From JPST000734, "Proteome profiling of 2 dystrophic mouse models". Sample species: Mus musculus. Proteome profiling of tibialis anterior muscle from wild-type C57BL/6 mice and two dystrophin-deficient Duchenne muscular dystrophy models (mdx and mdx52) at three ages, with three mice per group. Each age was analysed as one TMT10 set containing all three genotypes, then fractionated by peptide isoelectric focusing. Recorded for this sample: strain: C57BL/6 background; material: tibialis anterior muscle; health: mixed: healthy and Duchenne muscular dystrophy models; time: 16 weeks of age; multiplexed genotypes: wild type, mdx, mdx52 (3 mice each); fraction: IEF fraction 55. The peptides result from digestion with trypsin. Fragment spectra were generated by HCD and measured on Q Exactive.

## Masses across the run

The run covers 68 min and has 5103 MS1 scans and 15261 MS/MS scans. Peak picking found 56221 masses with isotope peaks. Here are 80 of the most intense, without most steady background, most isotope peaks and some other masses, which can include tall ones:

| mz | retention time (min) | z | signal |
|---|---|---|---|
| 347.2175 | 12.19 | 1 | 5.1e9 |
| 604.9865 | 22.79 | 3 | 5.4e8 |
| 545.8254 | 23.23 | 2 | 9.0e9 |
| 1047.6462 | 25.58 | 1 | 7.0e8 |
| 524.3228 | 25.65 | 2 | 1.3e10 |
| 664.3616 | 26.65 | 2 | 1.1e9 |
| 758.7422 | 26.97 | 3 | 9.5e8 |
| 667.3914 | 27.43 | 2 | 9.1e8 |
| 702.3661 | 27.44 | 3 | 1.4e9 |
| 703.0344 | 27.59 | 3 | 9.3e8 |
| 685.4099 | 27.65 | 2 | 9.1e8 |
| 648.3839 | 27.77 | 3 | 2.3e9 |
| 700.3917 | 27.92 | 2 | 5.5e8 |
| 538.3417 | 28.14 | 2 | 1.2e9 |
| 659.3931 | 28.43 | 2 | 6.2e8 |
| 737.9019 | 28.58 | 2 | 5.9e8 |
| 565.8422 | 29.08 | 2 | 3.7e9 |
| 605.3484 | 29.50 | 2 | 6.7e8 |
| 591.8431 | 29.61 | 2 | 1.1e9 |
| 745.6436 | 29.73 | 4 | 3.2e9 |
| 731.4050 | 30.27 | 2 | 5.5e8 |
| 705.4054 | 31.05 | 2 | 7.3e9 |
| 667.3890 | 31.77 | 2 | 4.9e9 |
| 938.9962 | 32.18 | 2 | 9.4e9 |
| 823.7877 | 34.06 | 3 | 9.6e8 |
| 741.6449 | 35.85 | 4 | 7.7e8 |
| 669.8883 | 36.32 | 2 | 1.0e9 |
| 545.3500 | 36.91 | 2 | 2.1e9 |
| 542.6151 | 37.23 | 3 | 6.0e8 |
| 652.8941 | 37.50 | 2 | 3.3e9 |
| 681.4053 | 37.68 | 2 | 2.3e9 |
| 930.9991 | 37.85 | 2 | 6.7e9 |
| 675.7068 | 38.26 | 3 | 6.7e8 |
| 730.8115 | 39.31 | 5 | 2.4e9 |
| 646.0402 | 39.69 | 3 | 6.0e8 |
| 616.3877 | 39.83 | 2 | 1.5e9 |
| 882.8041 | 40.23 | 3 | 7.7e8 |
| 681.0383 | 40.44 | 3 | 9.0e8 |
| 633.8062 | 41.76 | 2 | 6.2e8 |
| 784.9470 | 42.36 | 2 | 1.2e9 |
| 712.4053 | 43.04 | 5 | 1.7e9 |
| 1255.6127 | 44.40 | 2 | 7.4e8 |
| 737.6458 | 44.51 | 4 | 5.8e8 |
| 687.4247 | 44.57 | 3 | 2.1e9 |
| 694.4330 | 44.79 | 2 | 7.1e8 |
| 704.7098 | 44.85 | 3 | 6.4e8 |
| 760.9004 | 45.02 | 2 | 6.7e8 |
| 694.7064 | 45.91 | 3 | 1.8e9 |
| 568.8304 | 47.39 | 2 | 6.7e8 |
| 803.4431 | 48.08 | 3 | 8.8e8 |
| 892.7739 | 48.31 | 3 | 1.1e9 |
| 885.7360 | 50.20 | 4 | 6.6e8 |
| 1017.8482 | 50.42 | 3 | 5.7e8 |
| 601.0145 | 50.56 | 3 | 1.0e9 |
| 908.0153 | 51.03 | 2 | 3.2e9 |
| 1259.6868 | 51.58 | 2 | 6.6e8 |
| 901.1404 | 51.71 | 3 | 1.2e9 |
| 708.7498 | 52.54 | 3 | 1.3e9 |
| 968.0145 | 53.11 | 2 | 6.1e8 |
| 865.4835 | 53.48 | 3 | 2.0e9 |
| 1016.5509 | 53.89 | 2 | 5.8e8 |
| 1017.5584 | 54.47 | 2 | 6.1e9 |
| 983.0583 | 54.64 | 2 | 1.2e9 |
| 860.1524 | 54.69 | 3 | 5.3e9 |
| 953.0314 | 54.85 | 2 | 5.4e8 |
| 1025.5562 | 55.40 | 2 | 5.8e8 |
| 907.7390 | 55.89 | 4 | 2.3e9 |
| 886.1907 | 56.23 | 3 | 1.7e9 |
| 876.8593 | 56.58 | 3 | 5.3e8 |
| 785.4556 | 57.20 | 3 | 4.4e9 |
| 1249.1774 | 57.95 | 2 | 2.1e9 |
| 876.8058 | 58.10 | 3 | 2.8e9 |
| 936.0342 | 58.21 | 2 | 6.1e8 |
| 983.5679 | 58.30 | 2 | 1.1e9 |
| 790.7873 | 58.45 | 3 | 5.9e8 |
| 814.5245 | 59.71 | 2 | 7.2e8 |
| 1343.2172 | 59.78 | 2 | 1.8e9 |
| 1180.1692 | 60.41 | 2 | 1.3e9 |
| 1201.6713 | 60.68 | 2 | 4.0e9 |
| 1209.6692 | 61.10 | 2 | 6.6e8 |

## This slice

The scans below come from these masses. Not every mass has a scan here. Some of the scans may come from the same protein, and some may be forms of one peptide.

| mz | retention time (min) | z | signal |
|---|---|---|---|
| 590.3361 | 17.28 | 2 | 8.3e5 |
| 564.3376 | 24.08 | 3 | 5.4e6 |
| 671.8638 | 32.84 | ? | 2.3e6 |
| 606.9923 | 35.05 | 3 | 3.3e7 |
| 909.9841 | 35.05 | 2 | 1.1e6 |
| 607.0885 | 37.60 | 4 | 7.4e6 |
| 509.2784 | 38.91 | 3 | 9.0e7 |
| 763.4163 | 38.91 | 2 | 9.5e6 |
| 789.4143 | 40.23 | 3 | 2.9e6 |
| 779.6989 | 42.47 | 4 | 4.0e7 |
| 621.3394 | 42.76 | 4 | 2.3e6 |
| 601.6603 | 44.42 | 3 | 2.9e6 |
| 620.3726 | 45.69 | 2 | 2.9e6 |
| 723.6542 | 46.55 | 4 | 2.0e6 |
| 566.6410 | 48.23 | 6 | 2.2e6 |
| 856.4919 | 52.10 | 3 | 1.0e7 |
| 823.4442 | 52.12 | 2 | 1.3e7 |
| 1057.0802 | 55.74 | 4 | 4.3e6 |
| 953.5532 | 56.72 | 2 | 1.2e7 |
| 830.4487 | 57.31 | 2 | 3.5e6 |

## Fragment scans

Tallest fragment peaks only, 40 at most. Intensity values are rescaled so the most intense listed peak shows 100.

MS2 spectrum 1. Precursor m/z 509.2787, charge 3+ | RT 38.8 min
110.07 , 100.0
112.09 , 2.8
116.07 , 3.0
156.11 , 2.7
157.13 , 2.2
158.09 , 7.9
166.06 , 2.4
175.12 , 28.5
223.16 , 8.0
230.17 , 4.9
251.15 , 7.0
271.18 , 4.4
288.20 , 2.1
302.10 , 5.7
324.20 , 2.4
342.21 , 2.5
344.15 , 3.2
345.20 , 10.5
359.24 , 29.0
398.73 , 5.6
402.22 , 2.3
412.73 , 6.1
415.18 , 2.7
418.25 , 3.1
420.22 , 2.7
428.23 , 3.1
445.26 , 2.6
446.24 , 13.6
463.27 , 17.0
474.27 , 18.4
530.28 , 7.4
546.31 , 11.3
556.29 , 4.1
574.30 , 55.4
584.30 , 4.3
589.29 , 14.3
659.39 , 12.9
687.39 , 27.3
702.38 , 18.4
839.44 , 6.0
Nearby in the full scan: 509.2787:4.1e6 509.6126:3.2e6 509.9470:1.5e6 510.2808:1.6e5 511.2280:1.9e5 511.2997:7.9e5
Peak assignments:
* 110.07 = immonium H
* 112.09 = immonium R-NH3
* 158.09 = y1-NH3
* 175.12 = y1
* 223.16 = int. LH-CO
* 230.17 = intact tag
* 251.15 = int. LH
* 271.18 = y2-NH3
* 288.20 = y2
* 302.10 = int. DDA
* 342.21 = y3-NH3
* 344.15 = int. LDD
* 345.20 = b1
* 359.24 = y3
* 412.73 = b5++
* 415.18 = int. LDDA
* 418.25 = a2
* 420.22 = y7++
* 428.23 = b2-H2O
* 446.24 = b2
* 474.27 = y4
* 546.31 = a3
* 556.29 = b3-H2O
* 574.30 = b3
* 584.30 = b8++
* 589.29 = y5
* 659.39 = a4
* 687.39 = b4
* 702.38 = y6
* 839.44 = y7
ID: [TMT6plex]-DTQLHLDDALR (confident)

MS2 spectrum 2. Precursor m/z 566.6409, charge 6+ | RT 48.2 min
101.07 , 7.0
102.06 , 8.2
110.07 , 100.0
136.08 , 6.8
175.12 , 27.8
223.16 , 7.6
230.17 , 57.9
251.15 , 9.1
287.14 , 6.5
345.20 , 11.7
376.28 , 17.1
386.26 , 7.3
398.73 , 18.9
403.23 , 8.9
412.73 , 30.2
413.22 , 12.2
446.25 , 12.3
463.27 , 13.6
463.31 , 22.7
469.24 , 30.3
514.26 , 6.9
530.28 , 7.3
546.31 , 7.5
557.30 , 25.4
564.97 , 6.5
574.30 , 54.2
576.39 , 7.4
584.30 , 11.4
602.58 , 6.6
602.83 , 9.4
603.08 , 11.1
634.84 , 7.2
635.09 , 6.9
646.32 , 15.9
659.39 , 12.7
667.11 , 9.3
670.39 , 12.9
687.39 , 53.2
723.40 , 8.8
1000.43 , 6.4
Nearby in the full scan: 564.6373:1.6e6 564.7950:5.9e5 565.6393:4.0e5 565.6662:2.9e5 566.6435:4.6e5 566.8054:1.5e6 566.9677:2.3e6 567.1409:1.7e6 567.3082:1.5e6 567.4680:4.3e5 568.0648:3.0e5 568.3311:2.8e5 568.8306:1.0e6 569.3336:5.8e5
Peak assignments: no ion series assigned
ID: no peptide assigned

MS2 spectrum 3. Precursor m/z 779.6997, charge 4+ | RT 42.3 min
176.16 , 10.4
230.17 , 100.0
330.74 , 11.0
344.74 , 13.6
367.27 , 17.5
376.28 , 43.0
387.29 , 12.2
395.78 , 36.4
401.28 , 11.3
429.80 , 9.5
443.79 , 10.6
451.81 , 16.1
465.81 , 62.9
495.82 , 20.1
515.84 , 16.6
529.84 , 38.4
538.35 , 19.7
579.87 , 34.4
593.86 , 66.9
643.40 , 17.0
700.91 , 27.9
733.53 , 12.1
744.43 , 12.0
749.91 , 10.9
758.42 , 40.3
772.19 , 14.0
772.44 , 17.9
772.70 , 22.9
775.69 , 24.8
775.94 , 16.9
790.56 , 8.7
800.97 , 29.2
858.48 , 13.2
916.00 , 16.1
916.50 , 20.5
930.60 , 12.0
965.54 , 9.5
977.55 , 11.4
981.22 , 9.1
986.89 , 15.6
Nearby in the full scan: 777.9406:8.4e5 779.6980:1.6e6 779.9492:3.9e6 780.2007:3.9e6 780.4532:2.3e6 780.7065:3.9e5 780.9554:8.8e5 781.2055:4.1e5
Peak assignments:
* 230.17 = intact tag
* 344.74 = b2++
* 367.27 = y2++
* 376.28 = y1
* 401.28 = b3++
* 465.81 = b4++
* 495.82 = y4++
* 529.84 = b5++
* 593.86 = b6++
* 643.40 = b7++
* 700.91 = b8++
* 733.53 = y2
* 744.43 = y9++
* 749.91 = b9-NH3++
* 758.42 = b9++
* 800.97 = y10++
* 858.48 = y11++
* 916.00 = y12++
* 916.50 = y12++ iso1
* 930.60 = b4
* 965.54 = y13++
ID: [TMT6plex]-TK[TMT6plex]LEQQVDDLEGS[Dehydrated]LEQEK[TMT6plex]K[TMT6plex] (possible); [TMT6plex]-TK[TMT6plex]LEQQVDDLE[Dehydrated]GSLEQEK[TMT6plex]K[TMT6plex] (unlikely); [TMT6plex]-TK[TMT6plex]LEQQVDDLEGSLE[Dehydrated]QEK[TMT6plex]K[TMT6plex] (unlikely)
The fragments leave the site open.

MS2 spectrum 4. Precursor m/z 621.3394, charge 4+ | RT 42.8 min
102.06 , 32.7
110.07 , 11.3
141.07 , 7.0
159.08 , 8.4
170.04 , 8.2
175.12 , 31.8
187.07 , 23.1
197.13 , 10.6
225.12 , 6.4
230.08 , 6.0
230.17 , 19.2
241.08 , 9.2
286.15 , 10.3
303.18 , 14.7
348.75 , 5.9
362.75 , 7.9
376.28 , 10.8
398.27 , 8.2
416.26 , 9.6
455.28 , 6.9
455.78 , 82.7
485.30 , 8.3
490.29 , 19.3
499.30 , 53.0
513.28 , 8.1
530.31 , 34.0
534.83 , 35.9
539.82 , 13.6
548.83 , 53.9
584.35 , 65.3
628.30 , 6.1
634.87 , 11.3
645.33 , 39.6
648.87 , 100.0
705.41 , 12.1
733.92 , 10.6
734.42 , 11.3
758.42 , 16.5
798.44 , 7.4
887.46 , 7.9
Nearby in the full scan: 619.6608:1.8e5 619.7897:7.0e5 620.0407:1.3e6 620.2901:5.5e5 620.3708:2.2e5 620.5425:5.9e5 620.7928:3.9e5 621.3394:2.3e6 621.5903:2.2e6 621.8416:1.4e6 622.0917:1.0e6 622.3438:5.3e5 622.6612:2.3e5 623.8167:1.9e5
Peak assignments:
* 102.06 = immonium E
* 110.07 = immonium H
* 159.08 = int. AD-CO
* 175.12 = y1
* 187.07 = int. AD
* 230.08 = int. DN
* 230.17 = intact tag
* 286.15 = y2-NH3
* 303.18 = y2
* 362.75 = b2++
* 398.27 = b3++
* 416.26 = y3
* 455.78 = b4++
* 490.29 = b5-H2O++
* 499.30 = b5++
* 513.28 = y4-NH3
* 530.31 = y4
* 539.82 = b6-H2O++
* 548.83 = b6++
* 584.35 = b7++
* 628.30 = y5-NH3
* 645.33 = y5
* 648.87 = b8++
* 705.41 = b9++
* 733.92 = b10++
* 734.42 = b10++ iso1
* 758.42 = y6
* 798.44 = b11++
* 887.46 = y7
ID: [TMT6plex]-K[TMT6plex]HADSVAELGEQ[Deamidated]IDNLQR (confident)

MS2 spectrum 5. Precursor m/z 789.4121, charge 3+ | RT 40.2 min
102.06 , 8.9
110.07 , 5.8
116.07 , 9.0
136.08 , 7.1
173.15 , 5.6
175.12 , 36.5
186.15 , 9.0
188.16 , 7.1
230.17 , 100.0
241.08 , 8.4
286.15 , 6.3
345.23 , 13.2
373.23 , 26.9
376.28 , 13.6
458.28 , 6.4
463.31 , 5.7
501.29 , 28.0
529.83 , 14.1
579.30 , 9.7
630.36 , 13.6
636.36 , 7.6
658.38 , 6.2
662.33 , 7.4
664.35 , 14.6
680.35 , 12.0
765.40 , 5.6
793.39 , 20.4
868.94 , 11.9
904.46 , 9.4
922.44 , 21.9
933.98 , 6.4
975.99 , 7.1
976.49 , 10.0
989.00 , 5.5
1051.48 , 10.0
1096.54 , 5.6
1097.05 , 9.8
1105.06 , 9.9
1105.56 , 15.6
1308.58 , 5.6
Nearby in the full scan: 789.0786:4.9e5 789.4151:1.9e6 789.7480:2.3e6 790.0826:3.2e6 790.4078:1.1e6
Peak assignments:
* 102.06 = immonium E
* 136.08 = immonium Y
* 175.12 = y1
* 230.17 = intact tag
* 286.15 = y2-NH3
* 345.23 = a1
* 373.23 = b1
* 501.29 = b2
* 529.83 = y7++
* 630.36 = y5
* 636.36 = a3
* 658.38 = y9++
* 664.35 = b3
* 765.40 = a4
* 793.39 = b4
* 868.94 = b10++
* 904.46 = b11++
* 922.44 = b5
* 975.99 = b12++
* 976.49 = b12++ iso1
* 989.00 = y14-NH3++
* 1051.48 = b6
* 1308.58 = b8
ID: [TMT6plex]-E[Methyl]QYEEEQEAK[TMT6plex]AE[Methyl]LQR (probable)

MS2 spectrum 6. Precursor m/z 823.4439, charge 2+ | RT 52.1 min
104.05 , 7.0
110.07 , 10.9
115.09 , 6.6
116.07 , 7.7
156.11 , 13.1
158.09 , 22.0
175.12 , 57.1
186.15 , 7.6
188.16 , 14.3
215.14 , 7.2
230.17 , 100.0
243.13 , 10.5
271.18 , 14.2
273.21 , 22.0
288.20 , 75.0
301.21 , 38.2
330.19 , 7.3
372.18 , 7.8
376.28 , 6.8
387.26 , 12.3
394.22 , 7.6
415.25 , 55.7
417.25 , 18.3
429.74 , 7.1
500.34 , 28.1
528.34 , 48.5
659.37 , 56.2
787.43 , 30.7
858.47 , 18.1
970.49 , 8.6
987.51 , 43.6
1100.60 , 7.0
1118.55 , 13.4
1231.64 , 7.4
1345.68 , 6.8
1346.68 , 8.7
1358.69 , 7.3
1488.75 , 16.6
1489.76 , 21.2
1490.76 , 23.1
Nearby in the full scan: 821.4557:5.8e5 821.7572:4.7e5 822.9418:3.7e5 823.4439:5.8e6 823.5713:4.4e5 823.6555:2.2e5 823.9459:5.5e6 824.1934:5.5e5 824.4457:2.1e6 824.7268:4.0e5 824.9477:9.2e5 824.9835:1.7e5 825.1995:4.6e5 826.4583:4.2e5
Peak assignments:
* 104.05 = immonium M
* 158.09 = y1-NH3
* 175.12 = y1
* 215.14 = int. EI-CO
* 230.17 = intact tag
* 243.13 = int. EI
* 271.18 = y2-NH3
* 273.21 = a1
* 288.20 = y2
* 301.21 = b1
* 372.18 = int. EIE
* 387.26 = a2
* 415.25 = b2
* 417.25 = y3
* 500.34 = a3
* 528.34 = b3
* 659.37 = b4
* 787.43 = b5
* 858.47 = b6
* 970.49 = b7-NH3
* 987.51 = b7
* 1100.60 = b8
* 1118.55 = y9
* 1231.64 = y10
* 1345.68 = y11
* 1346.68 = y11 iso1
* 1358.69 = b10
ID: [TMT6plex]-ANLMQAEIEELR (confident)

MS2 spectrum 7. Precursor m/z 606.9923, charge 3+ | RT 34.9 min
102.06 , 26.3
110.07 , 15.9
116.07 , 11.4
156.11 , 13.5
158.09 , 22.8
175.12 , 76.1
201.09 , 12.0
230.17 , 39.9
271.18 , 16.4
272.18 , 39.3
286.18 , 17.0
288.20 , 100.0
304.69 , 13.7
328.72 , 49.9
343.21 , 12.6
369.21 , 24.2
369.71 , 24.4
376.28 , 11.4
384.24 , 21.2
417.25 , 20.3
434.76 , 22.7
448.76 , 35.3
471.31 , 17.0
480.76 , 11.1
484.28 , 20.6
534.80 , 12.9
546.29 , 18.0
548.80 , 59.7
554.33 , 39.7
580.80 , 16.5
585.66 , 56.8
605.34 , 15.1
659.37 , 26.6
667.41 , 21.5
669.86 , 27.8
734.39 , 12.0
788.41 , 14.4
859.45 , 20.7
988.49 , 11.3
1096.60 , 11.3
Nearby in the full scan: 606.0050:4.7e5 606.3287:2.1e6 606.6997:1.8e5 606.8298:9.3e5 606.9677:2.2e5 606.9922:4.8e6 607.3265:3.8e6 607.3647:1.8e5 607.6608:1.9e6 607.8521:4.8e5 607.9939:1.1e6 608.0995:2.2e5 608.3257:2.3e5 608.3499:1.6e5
Against scan 6, the neutral mass is about 173.08 Da heavier. Recurring here: scan 6's y1, y2 and y3.
Peak assignments:
* 102.06 = immonium E
* 158.09 = y1-NH3
* 175.12 = y1
* 201.09 = int. Q[Deamidated]A
* 230.17 = intact tag
* 271.18 = y2-NH3
* 286.18 = b3++
* 288.20 = y2
* 417.25 = y3
* 480.76 = b6++
* 546.29 = y4
* 554.33 = b3-NH3
* 580.80 = b8++
* 585.66 = precursor-CH4SO+++
* 659.37 = y5
* 667.41 = b4-NH3
* 788.41 = y6
* 859.45 = y7
* 988.49 = y8
* 1096.60 = b8-CH4SO
ID: [TMT6plex]-RANLM[Oxidation]Q[Deamidated]AEIEELR (confident)

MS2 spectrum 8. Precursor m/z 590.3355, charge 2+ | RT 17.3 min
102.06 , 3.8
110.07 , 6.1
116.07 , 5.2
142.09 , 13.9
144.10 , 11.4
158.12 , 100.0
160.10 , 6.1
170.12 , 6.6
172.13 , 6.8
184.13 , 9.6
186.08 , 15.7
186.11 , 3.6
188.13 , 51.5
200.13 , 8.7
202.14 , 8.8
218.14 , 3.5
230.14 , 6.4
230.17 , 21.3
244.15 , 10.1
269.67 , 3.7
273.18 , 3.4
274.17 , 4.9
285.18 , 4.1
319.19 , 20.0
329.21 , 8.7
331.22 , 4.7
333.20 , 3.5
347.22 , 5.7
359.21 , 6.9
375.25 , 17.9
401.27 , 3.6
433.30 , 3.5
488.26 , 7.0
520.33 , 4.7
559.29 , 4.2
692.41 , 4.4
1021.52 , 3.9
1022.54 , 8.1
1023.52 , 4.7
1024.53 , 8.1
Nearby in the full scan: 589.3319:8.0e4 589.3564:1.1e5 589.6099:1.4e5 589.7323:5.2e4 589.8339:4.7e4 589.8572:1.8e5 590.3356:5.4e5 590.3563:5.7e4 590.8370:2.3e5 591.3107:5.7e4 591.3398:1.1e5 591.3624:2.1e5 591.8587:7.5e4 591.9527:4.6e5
Peak assignments:
* 102.06 = immonium E
* 230.17 = intact tag
* 331.22 = a1
* 359.21 = b1
* 433.30 = y2
* 488.26 = b2
* 520.33 = y3
* 559.29 = b3
* 692.41 = y5
ID: [TMT6plex]-EEATSGK[TMT6plex] (probable)

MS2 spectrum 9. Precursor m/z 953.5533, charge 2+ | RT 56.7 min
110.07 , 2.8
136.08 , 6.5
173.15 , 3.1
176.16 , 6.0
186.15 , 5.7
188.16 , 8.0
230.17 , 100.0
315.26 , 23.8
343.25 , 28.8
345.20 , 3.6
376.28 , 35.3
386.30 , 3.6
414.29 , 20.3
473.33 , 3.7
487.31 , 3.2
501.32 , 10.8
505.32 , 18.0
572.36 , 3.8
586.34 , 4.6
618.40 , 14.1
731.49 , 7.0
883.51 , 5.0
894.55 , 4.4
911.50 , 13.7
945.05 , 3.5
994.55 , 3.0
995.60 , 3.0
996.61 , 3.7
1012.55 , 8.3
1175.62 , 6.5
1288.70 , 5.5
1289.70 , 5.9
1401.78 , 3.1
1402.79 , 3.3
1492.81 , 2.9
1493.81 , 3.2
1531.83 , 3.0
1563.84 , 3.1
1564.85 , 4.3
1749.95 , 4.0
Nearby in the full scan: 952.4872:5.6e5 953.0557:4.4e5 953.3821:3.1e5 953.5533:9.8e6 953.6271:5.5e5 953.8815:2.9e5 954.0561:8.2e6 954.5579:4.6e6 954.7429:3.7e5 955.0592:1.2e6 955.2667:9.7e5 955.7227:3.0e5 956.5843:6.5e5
Peak assignments:
* 136.08 = immonium Y
* 230.17 = intact tag
* 315.26 = a1
* 343.25 = b1
* 376.28 = y1
* 386.30 = a2
* 414.29 = b2
* 473.33 = a3
* 487.31 = y2-H2O
* 501.32 = b3
* 505.32 = y2
* 572.36 = b4
* 618.40 = y3
* 731.49 = y4
* 883.51 = a7
* 894.55 = y5
* 911.50 = b7
* 945.05 = precursor-NH3++
* 994.55 = b8-H2O
* 995.60 = y6
* 1012.55 = b8
* 1175.62 = b9
* 1288.70 = b10
* 1289.70 = b10 iso1
* 1401.78 = b11
* 1402.79 = b11 iso1
* 1492.81 = y11
* 1493.81 = y11 iso1
* 1563.84 = y12
* 1564.85 = y12 iso1
ID: [TMT6plex]-LASAD[Dehydrated]IETYLLEK[TMT6plex] (likely); [TMT6plex]-LASADIE[Dehydrated]TYLLEK[TMT6plex] (unlikely)
The fragments leave the site open.

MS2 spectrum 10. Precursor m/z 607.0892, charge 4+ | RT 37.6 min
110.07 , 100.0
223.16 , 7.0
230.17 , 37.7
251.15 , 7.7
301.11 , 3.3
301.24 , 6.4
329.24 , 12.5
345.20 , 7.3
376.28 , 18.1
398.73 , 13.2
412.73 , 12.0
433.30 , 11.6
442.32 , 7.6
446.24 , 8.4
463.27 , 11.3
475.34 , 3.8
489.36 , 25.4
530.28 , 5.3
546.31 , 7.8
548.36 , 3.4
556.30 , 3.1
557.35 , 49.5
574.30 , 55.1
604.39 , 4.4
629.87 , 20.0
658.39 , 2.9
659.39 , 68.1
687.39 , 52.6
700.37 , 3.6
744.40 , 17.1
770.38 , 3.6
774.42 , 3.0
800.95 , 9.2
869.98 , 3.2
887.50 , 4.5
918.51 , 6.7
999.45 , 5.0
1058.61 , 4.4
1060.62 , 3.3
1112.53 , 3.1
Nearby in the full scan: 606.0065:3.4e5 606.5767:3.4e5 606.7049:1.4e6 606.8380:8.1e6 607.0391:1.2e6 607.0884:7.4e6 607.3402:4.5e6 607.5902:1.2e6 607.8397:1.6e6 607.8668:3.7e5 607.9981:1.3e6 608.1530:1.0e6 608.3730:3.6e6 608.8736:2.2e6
Peak assignments: no ion series assigned
ID: none found

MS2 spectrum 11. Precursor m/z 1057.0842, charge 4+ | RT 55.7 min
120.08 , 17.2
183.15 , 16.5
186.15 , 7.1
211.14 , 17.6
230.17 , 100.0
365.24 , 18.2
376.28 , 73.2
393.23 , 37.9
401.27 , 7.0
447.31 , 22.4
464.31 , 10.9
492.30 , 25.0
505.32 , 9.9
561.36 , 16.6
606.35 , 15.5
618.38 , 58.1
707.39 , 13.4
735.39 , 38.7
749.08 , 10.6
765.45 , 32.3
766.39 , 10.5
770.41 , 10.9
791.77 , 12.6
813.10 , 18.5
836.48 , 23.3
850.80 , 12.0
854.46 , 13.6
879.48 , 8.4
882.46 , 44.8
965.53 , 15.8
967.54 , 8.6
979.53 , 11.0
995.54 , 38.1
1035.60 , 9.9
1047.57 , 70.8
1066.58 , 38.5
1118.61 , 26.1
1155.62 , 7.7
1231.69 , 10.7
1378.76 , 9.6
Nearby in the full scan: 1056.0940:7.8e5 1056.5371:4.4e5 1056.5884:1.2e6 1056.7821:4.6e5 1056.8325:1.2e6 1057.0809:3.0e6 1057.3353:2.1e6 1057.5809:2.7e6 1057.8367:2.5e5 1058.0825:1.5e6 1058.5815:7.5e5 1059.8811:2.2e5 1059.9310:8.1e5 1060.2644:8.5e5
Peak assignments:
* 120.08 = immonium F
* 230.17 = intact tag
* 376.28 = y1
* 447.31 = y2
* 561.36 = y3
* 618.38 = y4
* 765.45 = y5
* 770.41 = b15+++
* 813.10 = b16+++
* 836.48 = y6
* 850.80 = b17+++
* 965.53 = y7
* 967.54 = b12-H2O++
ID: [TMT6plex]-K[TMT6plex]EEATSGK[TMT6plex]M[Oxidation]QGTLEDQIISANPLLEAFGNAK[TMT6plex] at M+2 (likely); [TMT6plex]-K[TMT6plex]EEATSGK[TMT6plex]MQGTLEDQIISANP[Oxidation]LLEAFGNAK[TMT6plex] at M+2 (unlikely)
The fragments leave the site open.

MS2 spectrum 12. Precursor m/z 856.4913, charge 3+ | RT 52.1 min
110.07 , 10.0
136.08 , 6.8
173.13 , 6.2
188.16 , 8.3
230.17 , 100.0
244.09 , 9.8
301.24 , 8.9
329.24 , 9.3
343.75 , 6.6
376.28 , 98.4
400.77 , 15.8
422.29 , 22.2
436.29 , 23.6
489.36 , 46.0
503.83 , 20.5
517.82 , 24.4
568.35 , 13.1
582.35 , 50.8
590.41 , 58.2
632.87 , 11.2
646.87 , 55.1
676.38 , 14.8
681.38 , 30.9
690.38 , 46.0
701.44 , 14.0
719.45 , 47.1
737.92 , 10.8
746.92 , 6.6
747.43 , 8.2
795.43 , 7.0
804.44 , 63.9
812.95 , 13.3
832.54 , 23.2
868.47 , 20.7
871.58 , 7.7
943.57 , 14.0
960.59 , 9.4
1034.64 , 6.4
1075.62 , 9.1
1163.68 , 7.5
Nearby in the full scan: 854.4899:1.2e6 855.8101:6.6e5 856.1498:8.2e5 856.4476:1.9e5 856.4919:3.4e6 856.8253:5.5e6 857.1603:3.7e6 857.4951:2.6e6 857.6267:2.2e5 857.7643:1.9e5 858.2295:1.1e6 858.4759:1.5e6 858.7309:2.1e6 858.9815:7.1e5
Peak assignments:
* 136.08 = immonium Y
* 230.17 = intact tag
* 244.09 = int. DQ
* 301.24 = a1
* 329.24 = b1
* 343.75 = b2++
* 376.28 = y1
* 400.77 = b3++
* 436.29 = b4++
* 489.36 = y2
* 517.82 = b5++
* 582.35 = b6++
* 590.41 = y3
* 646.87 = b7++
* 681.38 = b8-H2O++
* 690.38 = b8++
* 701.44 = y4-H2O
* 719.45 = y4
* 737.92 = b9-H2O++
* 746.92 = b9++
* 747.43 = b9++ iso1
* 795.43 = b10-H2O++
* 804.44 = b10++
* 832.54 = y5
* 868.47 = b11++
* 871.58 = b4
* 943.57 = y6-NH3
* 960.59 = y6
* 1034.64 = b5
* 1075.62 = y7
* 1163.68 = b6
ID: [TMT6plex]-VK[TMT6plex]NAYEESLDQLETLK[TMT6plex] (confident)

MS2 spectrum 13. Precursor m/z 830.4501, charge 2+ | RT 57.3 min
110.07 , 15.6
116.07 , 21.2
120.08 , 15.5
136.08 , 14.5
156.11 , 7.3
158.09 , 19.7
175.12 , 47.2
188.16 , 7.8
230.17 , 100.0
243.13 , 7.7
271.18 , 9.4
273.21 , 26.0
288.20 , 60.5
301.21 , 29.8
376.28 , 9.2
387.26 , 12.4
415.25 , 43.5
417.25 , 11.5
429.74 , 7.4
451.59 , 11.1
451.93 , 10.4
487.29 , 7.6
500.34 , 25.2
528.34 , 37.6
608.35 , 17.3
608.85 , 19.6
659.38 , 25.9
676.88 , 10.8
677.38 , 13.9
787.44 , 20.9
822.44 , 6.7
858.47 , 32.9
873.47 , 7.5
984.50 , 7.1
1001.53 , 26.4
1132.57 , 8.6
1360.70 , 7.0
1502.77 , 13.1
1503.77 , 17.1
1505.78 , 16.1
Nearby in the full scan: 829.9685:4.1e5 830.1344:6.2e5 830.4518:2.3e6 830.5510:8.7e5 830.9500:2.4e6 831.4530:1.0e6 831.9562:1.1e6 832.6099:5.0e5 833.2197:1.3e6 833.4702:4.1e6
Against scan 6, the neutral mass is about 14.01 Da heavier. Recurring here: scan 6's b2, b3, b4, b5, b6, y1, y2 and y3. Shifted by that mass: that scan's y9 to 1132.57.
Peak assignments:
* 158.09 = y1-NH3
* 175.12 = y1
* 230.17 = intact tag
* 243.13 = int. EI
* 271.18 = y2-NH3
* 273.21 = a1
* 288.20 = y2
* 301.21 = b1
* 387.26 = a2
* 415.25 = b2
* 417.25 = y3
* 500.34 = a3
* 528.34 = b3
* 659.38 = b4
* 787.44 = b5
* 858.47 = b6
* 873.47 = y7
* 984.50 = y8-NH3
* 1001.53 = y8
* 1132.57 = y9
ID: [TMT6plex]-ANLMQAEIE[Methyl]ELR (likely); [TMT6plex]-ANLMQAE[Methyl]IEELR (unlikely)
The fragments leave the site open.

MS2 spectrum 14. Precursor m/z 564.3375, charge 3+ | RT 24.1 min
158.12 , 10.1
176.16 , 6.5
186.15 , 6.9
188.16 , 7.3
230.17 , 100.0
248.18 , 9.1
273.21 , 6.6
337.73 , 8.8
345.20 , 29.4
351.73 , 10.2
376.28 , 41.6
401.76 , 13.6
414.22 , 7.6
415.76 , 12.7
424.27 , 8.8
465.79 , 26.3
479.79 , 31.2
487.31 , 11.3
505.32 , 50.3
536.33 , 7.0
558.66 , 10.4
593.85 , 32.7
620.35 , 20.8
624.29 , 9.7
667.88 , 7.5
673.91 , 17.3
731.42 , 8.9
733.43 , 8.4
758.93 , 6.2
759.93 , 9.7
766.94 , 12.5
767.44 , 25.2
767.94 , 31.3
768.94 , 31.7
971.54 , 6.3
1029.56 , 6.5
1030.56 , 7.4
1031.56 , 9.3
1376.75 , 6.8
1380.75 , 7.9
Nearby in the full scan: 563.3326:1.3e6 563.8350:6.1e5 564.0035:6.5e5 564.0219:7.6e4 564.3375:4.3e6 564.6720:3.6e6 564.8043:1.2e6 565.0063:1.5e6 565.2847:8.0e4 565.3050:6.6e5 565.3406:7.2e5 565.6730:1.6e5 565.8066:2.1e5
Peak assignments:
* 230.17 = intact tag
* 345.20 = b1
* 351.73 = b2++
* 376.28 = y1
* 415.76 = b3++
* 479.79 = b4++
* 487.31 = y2-H2O
* 505.32 = y2
* 536.33 = b5++
* 558.66 = precursor-NH3+++
* 593.85 = b6++
* 620.35 = y3
* 673.91 = y7++
* 733.43 = y4
* 971.54 = y6-H2O
ID: [TMT6plex]-DK[TMT6plex]QQLDEK[TMT6plex] (confident)

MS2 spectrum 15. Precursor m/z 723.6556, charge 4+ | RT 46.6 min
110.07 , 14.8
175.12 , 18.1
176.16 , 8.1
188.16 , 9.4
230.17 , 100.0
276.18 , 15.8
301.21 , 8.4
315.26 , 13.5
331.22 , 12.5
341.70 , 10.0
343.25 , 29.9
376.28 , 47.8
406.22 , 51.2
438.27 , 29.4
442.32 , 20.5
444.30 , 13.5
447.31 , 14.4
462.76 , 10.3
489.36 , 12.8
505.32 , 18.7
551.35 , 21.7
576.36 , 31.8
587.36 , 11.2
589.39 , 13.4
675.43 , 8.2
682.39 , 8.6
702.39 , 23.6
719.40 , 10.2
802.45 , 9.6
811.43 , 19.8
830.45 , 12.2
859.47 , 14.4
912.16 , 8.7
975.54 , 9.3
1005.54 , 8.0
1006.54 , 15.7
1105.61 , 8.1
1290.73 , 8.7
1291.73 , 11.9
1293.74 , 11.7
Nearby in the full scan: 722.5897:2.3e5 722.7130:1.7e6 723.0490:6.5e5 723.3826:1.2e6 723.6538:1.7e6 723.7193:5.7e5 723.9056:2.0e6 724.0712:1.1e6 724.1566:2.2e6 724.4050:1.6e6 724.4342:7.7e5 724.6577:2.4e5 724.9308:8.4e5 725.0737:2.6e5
Peak assignments:
* 175.12 = y1
* 230.17 = intact tag
* 331.22 = b1
* 444.30 = b2
* 587.36 = b3
* 702.39 = b4
* 719.40 = precursor-NH3++++
* 802.45 = a5
* 830.45 = b5
ID: [TMT6plex]-TLE[Methyl]DQLSEVK[TMT6plex]TK[TMT6plex]EEEQQR (possible)

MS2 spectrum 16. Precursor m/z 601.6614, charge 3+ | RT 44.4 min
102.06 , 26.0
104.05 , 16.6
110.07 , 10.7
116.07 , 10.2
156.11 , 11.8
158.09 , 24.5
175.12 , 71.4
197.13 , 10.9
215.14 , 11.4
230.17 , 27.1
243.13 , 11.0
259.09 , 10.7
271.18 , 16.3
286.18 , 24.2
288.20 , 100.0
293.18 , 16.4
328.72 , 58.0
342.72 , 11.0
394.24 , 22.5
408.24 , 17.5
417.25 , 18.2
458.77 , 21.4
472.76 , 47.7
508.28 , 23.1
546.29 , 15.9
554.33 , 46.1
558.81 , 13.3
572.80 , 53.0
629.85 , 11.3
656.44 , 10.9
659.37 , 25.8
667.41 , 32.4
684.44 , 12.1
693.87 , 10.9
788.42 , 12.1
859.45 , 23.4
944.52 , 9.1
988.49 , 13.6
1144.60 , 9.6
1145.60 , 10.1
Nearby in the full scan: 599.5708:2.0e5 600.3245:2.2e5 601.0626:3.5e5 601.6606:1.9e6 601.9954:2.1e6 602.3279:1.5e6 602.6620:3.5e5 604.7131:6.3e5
Compared with scan 7, the neutral mass is about 15.99 Da lighter. The peaks in common include that scan's y1, y2, y3, y4, y5, y6, y7 and y8. Moved by the same mass, divided by the ion's charge: that scan's b6++ to 472.76, b8++ to 572.80.
Peak assignments:
* 102.06 = immonium E
* 104.05 = immonium M
* 158.09 = y1-NH3
* 175.12 = y1
* 215.14 = int. EI-CO
* 230.17 = intact tag
* 243.13 = int. EI
* 259.09 = int. EE
* 271.18 = y2-NH3
* 286.18 = b3++
* 288.20 = y2
* 342.72 = b4++
* 408.24 = b5++
* 417.25 = y3
* 472.76 = b6++
* 508.28 = b7++
* 546.29 = y4
* 554.33 = b3-NH3
* 572.80 = b8++
* 656.44 = a4
* 659.37 = y5
* 667.41 = b4-NH3
* 684.44 = b4
* 693.87 = b10++
* 788.42 = y6
* 859.45 = y7
* 944.52 = b6
* 988.49 = y8
* 1144.60 = b8
* 1145.60 = b8 iso1
ID: [TMT6plex]-RANLMQ[Deamidated]AEIEELR (confident)

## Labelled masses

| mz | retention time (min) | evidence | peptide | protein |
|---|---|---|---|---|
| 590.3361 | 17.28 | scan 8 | [TMT6plex]-EEATSGK[TMT6plex] | Myh4 (or a close relative) |
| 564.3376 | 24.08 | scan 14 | [TMT6plex]-DK[TMT6plex]QQLDEK[TMT6plex] | Myh4 (or a close relative) |
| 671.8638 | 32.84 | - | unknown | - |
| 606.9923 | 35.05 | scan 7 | [TMT6plex]-RANLM[Oxidation]Q[Deamidated]AEIEELR | Myh4 |
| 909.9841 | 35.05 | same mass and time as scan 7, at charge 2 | [TMT6plex]-RANLM[Oxidation]Q[Deamidated]AEIEELR | Myh4 |
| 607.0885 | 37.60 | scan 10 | unknown | - |
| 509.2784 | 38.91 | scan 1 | [TMT6plex]-DTQLHLDDALR | Myh4 (or a close relative) |
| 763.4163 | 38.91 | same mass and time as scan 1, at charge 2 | [TMT6plex]-DTQLHLDDALR | Myh4 (or a close relative) |
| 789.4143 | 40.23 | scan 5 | [TMT6plex]-E[Methyl]QYEEEQEAK[TMT6plex]AE[Methyl]LQR | Myh4 (or a close relative) |
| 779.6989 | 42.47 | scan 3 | [TMT6plex]-TK[TMT6plex]LEQQVDDLEGS[Dehydrated]LEQEK[TMT6plex]K[TMT6plex] (site uncertain) | Myh4 (or a close relative) |
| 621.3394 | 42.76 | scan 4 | [TMT6plex]-K[TMT6plex]HADSVAELGEQ[Deamidated]IDNLQR | Myh4 (or a close relative) |
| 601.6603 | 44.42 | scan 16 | [TMT6plex]-RANLMQ[Deamidated]AEIEELR | Myh4 |
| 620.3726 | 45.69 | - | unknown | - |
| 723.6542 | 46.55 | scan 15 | [TMT6plex]-TLE[Methyl]DQLSEVK[TMT6plex]TK[TMT6plex]EEEQQR (only a guess) | Myh4, if the peptide is right |
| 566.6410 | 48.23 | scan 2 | unknown | - |
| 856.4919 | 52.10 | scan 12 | [TMT6plex]-VK[TMT6plex]NAYEESLDQLETLK[TMT6plex] | Myh4 |
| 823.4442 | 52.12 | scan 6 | [TMT6plex]-ANLMQAEIEELR | Myh4 |
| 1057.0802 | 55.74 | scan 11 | [TMT6plex]-K[TMT6plex]EEATSGK[TMT6plex]M[Oxidation]QGTLEDQIISANPLLEAFGNAK[TMT6plex] at M+2 (site uncertain) | Myh4 (or a close relative) |
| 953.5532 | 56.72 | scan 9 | [TMT6plex]-LASAD[Dehydrated]IETYLLEK[TMT6plex] (site uncertain) | Myh4 (or a close relative) |
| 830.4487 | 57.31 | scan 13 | [TMT6plex]-ANLMQAEIE[Methyl]ELR (site uncertain) | Myh4 |

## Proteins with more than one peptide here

- Scans 1, 3, 4, 5, 6, 7, 8, 9, 11, 12, 13, 14 and 16: 11 peptides of Myosin-4 (Myh4, Q5SX39). These scans cover residues 207-237, 261-273, 1029-1047, 1076-1083, 1199-1216, 1349-1363, 1488-1503, 1656-1666 and 1681-1693 of its 1939 residues. 8 of the peptides could also come from a close relative. Scan 15 may belong here too.